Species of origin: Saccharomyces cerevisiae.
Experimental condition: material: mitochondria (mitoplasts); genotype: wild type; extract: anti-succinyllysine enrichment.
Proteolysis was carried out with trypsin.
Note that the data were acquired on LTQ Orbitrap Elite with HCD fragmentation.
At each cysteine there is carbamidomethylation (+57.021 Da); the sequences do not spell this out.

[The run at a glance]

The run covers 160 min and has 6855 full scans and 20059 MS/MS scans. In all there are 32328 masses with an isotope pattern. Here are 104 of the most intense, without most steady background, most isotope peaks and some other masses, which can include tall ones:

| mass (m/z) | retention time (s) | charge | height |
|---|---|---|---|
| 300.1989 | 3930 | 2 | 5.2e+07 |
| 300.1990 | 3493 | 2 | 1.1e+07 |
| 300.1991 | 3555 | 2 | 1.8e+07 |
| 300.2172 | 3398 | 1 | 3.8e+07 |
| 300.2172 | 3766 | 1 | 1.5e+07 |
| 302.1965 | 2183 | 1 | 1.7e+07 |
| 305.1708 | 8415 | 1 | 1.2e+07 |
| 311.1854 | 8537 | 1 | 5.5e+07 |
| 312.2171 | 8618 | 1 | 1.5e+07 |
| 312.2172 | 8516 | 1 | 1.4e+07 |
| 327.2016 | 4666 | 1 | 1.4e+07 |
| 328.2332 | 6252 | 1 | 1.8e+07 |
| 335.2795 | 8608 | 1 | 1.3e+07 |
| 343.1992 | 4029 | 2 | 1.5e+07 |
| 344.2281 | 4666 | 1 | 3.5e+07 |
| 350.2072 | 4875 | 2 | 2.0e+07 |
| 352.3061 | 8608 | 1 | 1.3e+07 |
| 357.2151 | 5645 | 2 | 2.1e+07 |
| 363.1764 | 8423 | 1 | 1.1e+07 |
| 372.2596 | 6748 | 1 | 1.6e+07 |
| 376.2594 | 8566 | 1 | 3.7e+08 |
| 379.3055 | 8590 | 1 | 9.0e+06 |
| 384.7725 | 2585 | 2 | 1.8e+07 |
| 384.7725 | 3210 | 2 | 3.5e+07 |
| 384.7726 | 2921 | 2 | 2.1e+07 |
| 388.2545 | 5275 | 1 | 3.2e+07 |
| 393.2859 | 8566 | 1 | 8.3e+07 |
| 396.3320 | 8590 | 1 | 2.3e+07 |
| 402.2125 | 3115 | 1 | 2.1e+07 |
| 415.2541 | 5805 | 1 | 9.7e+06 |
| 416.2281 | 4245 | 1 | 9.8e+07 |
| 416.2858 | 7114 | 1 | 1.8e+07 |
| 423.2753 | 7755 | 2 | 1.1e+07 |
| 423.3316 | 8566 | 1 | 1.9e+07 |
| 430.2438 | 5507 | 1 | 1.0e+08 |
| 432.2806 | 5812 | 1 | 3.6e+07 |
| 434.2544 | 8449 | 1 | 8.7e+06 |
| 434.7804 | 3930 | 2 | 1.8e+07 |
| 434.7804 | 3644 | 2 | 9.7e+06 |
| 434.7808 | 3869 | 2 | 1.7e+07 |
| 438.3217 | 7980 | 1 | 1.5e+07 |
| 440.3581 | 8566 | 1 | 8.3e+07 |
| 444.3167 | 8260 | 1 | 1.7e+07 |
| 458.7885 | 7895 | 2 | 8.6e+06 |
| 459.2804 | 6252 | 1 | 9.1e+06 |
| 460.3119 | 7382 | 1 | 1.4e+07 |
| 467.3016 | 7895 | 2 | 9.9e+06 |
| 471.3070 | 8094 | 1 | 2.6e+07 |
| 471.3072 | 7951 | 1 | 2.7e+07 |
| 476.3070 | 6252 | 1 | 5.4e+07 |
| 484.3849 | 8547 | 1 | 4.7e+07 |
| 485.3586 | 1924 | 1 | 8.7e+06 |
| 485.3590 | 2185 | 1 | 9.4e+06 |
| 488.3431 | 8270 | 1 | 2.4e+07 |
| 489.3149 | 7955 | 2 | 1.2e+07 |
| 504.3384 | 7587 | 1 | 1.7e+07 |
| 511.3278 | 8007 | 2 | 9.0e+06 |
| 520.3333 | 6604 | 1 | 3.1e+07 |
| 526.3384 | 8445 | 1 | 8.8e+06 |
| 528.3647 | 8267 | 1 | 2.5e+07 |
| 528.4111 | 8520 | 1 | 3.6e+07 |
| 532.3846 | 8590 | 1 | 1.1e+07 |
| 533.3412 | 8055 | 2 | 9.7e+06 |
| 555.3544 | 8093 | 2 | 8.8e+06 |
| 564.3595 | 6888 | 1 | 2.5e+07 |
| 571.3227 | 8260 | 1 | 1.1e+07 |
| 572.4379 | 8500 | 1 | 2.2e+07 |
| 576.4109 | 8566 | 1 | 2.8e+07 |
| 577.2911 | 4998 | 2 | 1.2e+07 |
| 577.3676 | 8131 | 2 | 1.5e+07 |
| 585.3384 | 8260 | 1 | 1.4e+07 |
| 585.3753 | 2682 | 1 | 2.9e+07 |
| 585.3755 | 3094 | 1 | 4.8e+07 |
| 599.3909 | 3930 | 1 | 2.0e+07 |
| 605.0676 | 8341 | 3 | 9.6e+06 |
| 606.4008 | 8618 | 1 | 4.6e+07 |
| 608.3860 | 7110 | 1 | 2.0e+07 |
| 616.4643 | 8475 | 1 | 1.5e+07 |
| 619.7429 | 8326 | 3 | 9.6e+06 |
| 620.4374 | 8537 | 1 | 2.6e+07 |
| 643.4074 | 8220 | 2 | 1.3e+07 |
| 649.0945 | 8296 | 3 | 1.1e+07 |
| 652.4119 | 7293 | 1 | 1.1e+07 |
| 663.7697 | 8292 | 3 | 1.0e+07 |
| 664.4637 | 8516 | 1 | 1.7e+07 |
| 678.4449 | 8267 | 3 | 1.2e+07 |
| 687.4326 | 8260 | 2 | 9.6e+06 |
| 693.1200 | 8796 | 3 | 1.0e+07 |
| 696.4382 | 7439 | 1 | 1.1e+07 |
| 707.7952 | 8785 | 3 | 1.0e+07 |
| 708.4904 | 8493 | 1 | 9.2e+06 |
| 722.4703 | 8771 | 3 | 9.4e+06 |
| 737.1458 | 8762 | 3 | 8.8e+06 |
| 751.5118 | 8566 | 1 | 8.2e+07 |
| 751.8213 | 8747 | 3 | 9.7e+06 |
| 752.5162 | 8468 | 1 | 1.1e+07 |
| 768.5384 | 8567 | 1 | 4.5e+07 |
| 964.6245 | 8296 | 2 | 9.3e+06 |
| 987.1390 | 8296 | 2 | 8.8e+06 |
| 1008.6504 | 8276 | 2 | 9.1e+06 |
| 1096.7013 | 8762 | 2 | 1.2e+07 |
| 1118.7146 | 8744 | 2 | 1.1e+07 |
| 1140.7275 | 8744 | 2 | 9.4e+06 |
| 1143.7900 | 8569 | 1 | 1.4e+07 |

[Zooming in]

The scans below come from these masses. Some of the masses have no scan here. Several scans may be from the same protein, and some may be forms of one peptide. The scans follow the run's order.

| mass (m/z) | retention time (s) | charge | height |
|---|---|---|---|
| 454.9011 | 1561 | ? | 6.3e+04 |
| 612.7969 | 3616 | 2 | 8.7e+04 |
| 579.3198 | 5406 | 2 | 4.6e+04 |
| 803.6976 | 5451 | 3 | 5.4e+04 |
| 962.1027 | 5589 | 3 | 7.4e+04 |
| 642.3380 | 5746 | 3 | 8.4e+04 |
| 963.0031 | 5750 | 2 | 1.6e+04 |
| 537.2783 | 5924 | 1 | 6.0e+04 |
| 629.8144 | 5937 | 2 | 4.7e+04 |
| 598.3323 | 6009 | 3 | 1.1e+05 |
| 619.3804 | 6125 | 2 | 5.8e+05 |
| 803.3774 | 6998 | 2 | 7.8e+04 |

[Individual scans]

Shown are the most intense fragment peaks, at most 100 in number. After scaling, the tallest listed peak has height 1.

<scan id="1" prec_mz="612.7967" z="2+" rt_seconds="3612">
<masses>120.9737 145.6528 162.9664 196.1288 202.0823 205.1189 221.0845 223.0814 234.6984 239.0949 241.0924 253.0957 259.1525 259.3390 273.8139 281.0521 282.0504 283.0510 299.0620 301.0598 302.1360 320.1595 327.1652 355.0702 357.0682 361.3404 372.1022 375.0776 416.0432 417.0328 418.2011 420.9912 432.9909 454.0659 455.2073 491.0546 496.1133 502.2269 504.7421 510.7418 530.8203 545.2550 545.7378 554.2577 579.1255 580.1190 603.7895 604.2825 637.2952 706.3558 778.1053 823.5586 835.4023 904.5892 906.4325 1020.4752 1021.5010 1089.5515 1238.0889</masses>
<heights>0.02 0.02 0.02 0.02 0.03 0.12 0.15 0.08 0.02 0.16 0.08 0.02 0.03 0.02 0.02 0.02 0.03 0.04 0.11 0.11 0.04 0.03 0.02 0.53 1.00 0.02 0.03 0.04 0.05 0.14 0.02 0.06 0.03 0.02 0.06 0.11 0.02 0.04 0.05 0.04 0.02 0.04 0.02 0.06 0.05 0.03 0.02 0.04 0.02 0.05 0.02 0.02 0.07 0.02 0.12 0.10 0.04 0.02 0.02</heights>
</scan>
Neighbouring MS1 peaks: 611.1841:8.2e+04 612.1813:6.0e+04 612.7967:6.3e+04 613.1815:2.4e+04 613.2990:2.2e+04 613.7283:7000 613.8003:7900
Top candidate: TPHEIQEANSV (firm, 98%)
From: Cytochrome b-c1 complex subunit Rieske, mitochondrial (RIP1, P08067)
Fragment annotation: {"y2": 205.1189, "b8": 906.4325, "b9": 1020.4752, "b7": 835.4023, "b10²⁺": 554.2577, "b6": 706.3558, "y9-H2O²⁺": 504.7421, "b9-NH3²⁺": 502.2269, "b10-H2O²⁺": 545.2550, "b9²⁺": 510.7418, "precursor-NH3²⁺": 604.2825, "y3-NH3": 302.1360, "precursor-H2O²⁺": 603.7895, "b7²⁺": 418.2011}

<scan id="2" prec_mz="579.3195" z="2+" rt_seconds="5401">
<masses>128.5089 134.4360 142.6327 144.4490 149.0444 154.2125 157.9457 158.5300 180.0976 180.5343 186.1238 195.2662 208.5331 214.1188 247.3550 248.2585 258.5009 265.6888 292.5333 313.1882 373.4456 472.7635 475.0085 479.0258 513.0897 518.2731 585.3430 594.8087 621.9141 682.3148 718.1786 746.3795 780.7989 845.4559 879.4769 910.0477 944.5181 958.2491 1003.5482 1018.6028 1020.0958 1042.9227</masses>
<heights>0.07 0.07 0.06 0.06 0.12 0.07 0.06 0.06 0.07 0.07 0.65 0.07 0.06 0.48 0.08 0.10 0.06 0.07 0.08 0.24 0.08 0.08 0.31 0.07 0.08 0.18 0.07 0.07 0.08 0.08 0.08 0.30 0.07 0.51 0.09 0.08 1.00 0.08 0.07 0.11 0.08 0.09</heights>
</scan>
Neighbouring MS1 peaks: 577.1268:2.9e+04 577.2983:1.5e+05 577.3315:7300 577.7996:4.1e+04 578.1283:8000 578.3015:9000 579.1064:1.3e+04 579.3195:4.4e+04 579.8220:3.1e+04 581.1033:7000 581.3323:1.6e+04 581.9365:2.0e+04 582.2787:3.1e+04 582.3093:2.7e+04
Top candidate: NVVVK(succ)WQGK (good, 90%)
From: Cytochrome b-c1 complex subunit Rieske, mitochondrial (RIP1, P08067)
Fragment annotation: {"y7": 944.5181, "a2": 186.1238, "y6": 845.4559, "b2": 214.1188, "y5": 746.3795, "b3": 313.1882, "y4": 518.2731, "y7²⁺": 472.7635}

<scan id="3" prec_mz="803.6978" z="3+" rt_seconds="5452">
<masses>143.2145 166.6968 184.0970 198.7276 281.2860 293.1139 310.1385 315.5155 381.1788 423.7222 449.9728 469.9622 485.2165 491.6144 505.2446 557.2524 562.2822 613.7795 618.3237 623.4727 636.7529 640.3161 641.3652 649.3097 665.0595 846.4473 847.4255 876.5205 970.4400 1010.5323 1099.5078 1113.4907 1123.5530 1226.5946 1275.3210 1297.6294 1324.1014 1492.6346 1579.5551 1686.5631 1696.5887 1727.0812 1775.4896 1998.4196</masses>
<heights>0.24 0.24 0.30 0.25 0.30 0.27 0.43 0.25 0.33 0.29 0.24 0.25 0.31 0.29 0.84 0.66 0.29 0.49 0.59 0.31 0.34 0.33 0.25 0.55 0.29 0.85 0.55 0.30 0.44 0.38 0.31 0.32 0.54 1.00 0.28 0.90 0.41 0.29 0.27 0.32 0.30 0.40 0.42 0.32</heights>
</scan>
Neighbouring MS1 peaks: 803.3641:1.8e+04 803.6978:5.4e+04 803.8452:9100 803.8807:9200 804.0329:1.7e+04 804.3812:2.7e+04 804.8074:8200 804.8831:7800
Top candidate: EFHAVQEEEGEGGYK(succ)INM(ox)PK via the M+1 peak (tentative, 40%); none of these (tentative, 60%)
From: NifU-like protein, mitochondrial (NFU1, P32860), if the peptide is right
Fragment annotation: {"y6": 846.4473, "y4": 505.2446, "y5": 618.3237, "y9": 1123.5530, "b8": 970.4400, "b4": 485.2165, "y9²⁺": 562.2822, "y6²⁺": 423.7222}

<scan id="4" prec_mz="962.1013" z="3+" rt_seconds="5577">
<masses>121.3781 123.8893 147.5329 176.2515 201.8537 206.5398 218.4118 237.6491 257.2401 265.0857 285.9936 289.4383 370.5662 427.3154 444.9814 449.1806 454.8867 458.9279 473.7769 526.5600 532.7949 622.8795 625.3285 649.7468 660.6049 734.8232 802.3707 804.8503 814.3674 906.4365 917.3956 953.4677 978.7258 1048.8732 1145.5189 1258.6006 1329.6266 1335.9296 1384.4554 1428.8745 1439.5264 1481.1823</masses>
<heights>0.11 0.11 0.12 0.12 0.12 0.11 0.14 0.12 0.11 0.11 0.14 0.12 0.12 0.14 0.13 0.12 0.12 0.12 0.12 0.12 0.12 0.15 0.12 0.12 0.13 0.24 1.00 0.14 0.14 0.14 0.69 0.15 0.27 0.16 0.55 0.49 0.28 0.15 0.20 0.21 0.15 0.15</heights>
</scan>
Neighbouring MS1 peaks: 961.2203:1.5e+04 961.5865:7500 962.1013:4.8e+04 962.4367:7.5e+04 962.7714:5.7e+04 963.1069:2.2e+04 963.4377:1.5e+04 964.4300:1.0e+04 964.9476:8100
Top candidate: TPHEIQEANSVDM(ox)SALK(succ)DPQTDADR (good, 90%)
From: Cytochrome b-c1 complex subunit Rieske, mitochondrial (RIP1, P08067)
Fragment annotation: {"y7": 802.3707, "y8": 917.3956, "y9": 1145.5189, "y10": 1258.6006, "y11": 1329.6266, "b13²⁺": 734.8232, "b15-H2O²⁺": 804.8503, "b8": 906.4365}

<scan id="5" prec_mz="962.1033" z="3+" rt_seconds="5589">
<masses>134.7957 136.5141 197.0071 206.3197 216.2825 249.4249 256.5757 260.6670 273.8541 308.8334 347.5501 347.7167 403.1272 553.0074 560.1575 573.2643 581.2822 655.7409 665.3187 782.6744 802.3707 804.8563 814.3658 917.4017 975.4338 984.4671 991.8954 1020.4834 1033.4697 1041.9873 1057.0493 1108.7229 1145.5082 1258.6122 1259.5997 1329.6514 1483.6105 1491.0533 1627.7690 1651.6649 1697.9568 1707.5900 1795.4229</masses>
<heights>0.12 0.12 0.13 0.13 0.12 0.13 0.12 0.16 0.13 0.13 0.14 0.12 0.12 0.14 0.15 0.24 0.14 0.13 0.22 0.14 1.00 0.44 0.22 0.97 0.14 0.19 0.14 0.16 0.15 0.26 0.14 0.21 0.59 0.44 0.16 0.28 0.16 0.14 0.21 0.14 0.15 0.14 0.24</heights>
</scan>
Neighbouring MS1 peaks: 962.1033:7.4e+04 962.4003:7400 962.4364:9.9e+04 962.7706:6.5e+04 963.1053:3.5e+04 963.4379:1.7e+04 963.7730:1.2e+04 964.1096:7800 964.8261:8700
The same precursor as scan 4 and at about the same time. Recurring here: scan 4's y7, y8, y9, y10 and y11.
Top candidate: TPHEIQEANSVDM(ox)SALK(succ)DPQTDADR (good, 90%)
From: Cytochrome b-c1 complex subunit Rieske, mitochondrial (RIP1, P08067)
Fragment annotation: {"y7": 802.3707, "y8": 917.4017, "y9": 1145.5082, "y10": 1258.6122, "b15-H2O²⁺": 804.8563, "y11": 1329.6514, "b18²⁺": 1041.9873, "y9²⁺": 573.2643, "y11²⁺": 665.3187, "b17²⁺": 984.4671, "b9": 1020.4834, "b18-NH3²⁺": 1033.4697, "b17-H2O²⁺": 975.4338}

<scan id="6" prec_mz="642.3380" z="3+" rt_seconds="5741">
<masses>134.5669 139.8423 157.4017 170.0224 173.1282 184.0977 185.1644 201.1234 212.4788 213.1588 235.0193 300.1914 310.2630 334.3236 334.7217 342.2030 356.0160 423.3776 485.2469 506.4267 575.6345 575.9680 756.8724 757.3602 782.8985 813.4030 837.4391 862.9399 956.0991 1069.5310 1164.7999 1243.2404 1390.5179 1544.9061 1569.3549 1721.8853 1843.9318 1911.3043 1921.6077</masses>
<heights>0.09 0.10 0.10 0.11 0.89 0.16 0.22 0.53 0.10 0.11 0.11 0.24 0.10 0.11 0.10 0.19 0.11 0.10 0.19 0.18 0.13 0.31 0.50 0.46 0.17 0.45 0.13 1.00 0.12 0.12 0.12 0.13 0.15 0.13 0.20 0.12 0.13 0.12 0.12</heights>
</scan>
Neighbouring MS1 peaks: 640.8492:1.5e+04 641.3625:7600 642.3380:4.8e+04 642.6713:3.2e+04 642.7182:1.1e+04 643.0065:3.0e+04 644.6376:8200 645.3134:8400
Top candidate: SIVIK(succ)NTDENLINHSK (good, 90%)
From: NifU-like protein, mitochondrial (NFU1, P32860)
Fragment annotation: {"y14²⁺": 862.9399, "a2": 173.1282, "b2": 201.1234, "y12²⁺": 756.8724, "y13²⁺": 813.4030, "b3": 300.1914, "int. IV-CO": 185.1644, "y4": 485.2469, "int. IK(succ)": 342.2030, "y14³⁺": 575.6345, "b14-H2O²⁺": 837.4391, "y9": 1069.5310, "int. IV": 213.1588}

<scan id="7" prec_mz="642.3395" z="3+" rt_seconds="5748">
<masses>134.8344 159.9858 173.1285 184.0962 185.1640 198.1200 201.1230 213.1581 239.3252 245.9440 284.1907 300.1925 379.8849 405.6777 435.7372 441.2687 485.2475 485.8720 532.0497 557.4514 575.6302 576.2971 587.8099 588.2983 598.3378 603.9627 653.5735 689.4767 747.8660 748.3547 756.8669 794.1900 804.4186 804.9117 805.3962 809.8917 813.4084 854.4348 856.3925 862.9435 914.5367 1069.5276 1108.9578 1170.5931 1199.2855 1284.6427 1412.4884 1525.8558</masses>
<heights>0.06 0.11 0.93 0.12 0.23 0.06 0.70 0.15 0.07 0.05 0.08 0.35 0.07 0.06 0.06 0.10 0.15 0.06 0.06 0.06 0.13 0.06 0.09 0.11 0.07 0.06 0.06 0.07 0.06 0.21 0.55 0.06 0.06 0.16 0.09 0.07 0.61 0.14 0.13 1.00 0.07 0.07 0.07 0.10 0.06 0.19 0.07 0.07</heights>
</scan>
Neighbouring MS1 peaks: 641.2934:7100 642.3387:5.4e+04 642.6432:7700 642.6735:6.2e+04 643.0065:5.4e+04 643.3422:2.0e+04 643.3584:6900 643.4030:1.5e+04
The same precursor as scan 6 and at about the same time. Recurring here: that scan's b2, b3, y4, y9, y12²⁺, y13²⁺, y14²⁺ and y14³⁺.
Top candidate: SIVIK(succ)NTDENLINHSK (firm, 99%)
From: NifU-like protein, mitochondrial (NFU1, P32860)
Fragment annotation: {"y14²⁺": 862.9435, "a2": 173.1285, "b2": 201.1230, "y13²⁺": 813.4084, "y12²⁺": 756.8669, "b3": 300.1925, "int. IV-CO": 185.1640, "y12-NH3²⁺": 748.3547, "y4": 485.2475, "int. IV": 213.1581, "y14-NH3²⁺": 854.4348, "y14³⁺": 575.6302, "y10": 1170.5931, "int. VIK(succ)": 441.2687, "y5": 598.3378, "y9": 1069.5276, "y13-H2O²⁺": 804.4186, "y12-H2O²⁺": 747.8660}

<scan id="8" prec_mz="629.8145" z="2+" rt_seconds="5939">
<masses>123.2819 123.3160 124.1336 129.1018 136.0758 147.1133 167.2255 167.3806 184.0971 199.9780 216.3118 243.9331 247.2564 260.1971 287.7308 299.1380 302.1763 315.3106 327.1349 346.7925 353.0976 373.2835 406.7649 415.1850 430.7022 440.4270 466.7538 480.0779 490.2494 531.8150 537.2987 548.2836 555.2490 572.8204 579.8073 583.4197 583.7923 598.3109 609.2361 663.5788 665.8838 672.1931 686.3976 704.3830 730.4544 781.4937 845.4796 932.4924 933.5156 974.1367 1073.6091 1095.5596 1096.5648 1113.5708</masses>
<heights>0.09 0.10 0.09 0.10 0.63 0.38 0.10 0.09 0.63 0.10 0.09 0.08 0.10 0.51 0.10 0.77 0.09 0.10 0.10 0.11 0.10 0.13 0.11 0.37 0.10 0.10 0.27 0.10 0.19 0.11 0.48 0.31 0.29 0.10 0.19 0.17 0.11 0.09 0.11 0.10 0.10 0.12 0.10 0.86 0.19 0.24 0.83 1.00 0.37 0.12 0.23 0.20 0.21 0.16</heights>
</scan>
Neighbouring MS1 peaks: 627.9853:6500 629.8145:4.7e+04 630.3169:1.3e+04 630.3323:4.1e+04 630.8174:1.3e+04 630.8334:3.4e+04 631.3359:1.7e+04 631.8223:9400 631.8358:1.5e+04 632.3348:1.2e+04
Top candidate: YYK(succ)TIDDLK (firm, 99%)
From: Keratin, type I cytoskeletal 10 (KRT10, P13645, Homo sapiens) (or a close relative), a common contaminant
Fragment annotation: {"y7": 932.4924, "y6": 704.3830, "a2": 299.1380, "Y immonium": 136.0758, "y2": 260.1971, "y1": 147.1133, "y8²⁺": 548.2836, "b3": 555.2490, "y7²⁺": 466.7538, "y8 isotope": 1096.5648, "y8": 1095.5596, "y4": 490.2494, "b2": 327.1349, "y1-H2O": 129.1018, "y5²⁺": 302.1763}

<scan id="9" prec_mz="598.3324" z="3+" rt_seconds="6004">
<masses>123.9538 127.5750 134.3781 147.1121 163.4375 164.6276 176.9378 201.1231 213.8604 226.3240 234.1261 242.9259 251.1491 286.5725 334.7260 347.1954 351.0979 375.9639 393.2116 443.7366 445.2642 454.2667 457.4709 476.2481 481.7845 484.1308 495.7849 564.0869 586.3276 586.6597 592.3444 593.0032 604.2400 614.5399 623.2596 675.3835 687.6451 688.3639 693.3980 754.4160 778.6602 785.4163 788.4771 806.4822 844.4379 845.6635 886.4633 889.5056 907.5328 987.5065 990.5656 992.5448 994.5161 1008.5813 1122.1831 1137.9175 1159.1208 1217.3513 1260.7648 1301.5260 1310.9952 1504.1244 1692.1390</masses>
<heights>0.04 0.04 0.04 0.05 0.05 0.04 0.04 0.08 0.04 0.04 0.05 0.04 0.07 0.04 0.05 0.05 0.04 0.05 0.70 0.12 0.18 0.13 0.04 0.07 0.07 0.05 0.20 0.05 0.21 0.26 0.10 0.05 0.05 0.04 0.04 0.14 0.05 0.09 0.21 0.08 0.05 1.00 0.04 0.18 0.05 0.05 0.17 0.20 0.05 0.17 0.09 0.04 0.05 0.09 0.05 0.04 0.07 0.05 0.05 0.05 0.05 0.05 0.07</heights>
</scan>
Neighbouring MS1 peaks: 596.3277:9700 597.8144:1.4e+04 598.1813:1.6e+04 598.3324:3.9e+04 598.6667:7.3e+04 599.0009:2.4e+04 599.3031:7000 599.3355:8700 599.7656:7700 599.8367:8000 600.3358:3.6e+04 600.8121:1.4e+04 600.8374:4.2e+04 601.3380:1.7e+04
Top candidate: IHIK(succ)TLTTPNENALK (good, 90%)
From: NifU-like protein, mitochondrial (NFU1, P32860)
Fragment annotation: {"y7": 785.4163, "y7²⁺": 393.2116, "b5": 693.3980, "b7-H2O": 889.5056, "b8-H2O²⁺": 495.7849, "b6": 806.4822, "b7-H2O²⁺": 445.2642, "y8": 886.4633, "y9": 987.5065, "b5-H2O": 675.3835, "b7²⁺": 454.2667, "y8²⁺": 443.7366, "b4": 592.3444, "b8": 1008.5813, "b8-H2O": 990.5656, "y6": 688.3639, "b2": 251.1491, "y1": 147.1121, "b7": 907.5328, "b5²⁺": 347.1954, "b6-H2O": 788.4771}

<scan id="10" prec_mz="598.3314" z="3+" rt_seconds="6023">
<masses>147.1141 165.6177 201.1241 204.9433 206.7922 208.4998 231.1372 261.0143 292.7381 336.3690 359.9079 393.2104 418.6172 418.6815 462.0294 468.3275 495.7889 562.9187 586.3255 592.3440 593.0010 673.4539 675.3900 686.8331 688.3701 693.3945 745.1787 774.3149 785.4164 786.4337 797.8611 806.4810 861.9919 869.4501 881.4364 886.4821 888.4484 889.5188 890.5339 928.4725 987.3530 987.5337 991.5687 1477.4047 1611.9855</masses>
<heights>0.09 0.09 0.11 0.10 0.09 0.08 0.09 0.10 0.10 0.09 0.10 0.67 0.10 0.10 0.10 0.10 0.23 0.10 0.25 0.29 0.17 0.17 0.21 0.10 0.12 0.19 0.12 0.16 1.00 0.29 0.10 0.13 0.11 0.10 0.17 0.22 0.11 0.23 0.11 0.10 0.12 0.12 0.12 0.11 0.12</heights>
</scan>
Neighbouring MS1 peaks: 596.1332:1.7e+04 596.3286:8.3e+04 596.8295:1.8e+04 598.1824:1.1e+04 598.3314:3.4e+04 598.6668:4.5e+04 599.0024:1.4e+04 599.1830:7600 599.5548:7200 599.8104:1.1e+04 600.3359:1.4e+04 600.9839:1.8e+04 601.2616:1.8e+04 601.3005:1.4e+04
Top candidate: IHIK(succ)TLTTPNENALK (tentative, 40%); none of these (tentative, 60%)
From: NifU-like protein, mitochondrial (NFU1, P32860), if the peptide is right
Fragment annotation: {"y7": 785.4164, "y7²⁺": 393.2104, "b4": 592.3440, "b7-H2O": 889.5188, "b8-H2O²⁺": 495.7889, "b5-H2O": 675.3900, "b5": 693.3945, "b6": 806.4810, "y6": 688.3701, "y8-NH3": 869.4501, "y1": 147.1141}

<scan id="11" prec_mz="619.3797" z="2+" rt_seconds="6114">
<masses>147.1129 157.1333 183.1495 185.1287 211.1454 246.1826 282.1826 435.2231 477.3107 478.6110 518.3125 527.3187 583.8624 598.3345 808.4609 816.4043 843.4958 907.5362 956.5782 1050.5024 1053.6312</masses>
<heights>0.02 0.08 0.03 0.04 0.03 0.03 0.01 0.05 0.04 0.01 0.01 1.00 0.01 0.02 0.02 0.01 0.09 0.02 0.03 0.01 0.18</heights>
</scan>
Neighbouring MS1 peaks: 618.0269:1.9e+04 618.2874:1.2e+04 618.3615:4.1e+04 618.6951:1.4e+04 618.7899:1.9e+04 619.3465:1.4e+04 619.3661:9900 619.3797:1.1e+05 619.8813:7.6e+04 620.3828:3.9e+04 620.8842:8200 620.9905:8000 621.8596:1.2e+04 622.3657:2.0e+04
Top candidate: AIPLGK(succ)NVVVK (good, 90%)
From: Cytochrome b-c1 complex subunit Rieske, mitochondrial (RIP1, P08067)
Fragment annotation: {"y9²⁺": 527.3187, "y9": 1053.6312, "y7": 843.4958, "a2": 157.1333, "b2": 185.1287, "int. IP-CO": 183.1495, "y8": 956.5782, "int. IP": 211.1454, "y2": 246.1826, "y1": 147.1129, "b3": 282.1826, "y10²⁺": 583.8624}

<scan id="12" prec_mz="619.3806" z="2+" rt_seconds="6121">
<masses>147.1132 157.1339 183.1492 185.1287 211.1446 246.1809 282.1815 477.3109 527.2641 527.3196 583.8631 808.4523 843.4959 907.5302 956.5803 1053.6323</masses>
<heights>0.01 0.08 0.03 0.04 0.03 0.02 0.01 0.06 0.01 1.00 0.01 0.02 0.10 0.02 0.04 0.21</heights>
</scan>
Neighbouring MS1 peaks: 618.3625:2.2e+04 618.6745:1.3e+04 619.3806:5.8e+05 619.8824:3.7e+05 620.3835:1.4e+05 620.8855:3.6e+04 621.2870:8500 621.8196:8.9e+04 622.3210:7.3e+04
Same precursor as scan 11 and at about the same time. The peaks in common include that scan's b3, y1, y2, y7, y8, y9, y9²⁺ and y10²⁺.
Top candidate: AIPLGK(succ)NVVVK (good, 90%)
From: Cytochrome b-c1 complex subunit Rieske, mitochondrial (RIP1, P08067)
Fragment annotation: {"y9²⁺": 527.3196, "y9": 1053.6323, "y7": 843.4959, "a2": 157.1339, "b2": 185.1287, "y8": 956.5803, "int. IP-CO": 183.1492, "int. IP": 211.1446, "y2": 246.1809, "y1": 147.1132, "y10²⁺": 583.8631, "b3": 282.1815}

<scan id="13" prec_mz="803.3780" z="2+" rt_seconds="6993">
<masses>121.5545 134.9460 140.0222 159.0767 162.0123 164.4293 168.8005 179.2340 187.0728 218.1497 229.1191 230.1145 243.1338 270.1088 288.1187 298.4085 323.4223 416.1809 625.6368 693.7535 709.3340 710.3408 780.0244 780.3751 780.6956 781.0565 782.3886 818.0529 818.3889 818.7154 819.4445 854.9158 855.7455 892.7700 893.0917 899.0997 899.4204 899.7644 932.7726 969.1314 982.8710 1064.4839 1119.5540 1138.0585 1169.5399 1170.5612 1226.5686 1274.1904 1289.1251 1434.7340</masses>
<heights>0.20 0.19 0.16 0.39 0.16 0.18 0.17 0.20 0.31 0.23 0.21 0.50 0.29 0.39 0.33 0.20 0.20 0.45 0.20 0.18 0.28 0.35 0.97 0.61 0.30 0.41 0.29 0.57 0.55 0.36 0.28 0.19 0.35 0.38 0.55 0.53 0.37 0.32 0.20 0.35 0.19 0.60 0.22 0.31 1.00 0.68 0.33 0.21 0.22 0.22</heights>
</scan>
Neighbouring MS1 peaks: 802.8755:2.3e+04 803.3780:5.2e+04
Top candidate: unidentified

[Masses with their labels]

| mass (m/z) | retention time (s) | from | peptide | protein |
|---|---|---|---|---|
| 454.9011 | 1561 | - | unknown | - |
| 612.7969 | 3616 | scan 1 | TPHEIQEANSV | RIP1 |
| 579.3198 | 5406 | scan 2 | NVVVK(succ)WQGK | RIP1 |
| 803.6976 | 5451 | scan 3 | EFHAVQEEEGEGGYK(succ)INM(ox)PK via the M+1 peak (only a guess) | NFU1, if the peptide is right |
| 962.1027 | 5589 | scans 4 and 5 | TPHEIQEANSVDM(ox)SALK(succ)DPQTDADR | RIP1 |
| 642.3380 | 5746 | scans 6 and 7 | SIVIK(succ)NTDENLINHSK | NFU1 |
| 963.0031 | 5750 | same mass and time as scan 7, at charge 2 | SIVIK(succ)NTDENLINHSK | NFU1 |
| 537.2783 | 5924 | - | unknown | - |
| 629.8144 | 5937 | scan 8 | YYK(succ)TIDDLK | KRT10 of Homo sapiens (or a close relative), a contaminant |
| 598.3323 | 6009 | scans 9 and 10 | IHIK(succ)TLTTPNENALK | NFU1 |
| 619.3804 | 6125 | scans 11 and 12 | AIPLGK(succ)NVVVK | RIP1 |
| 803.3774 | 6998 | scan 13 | unknown | - |

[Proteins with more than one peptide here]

- Scans 1, 2, 4, 5, 11 and 12: 4 peptides of Cytochrome b-c1 complex subunit Rieske, mitochondrial (RIP1, P08067). These scans cover residues 100-114 and 122-146 of its 215 residues.
- Scans 6, 7 and 9: 2 peptides of NifU-like protein, mitochondrial (NFU1, P32860). These scans cover residues 22-36 and 52-67 of its 256 residues. Scans 3 and 10 may belong here too.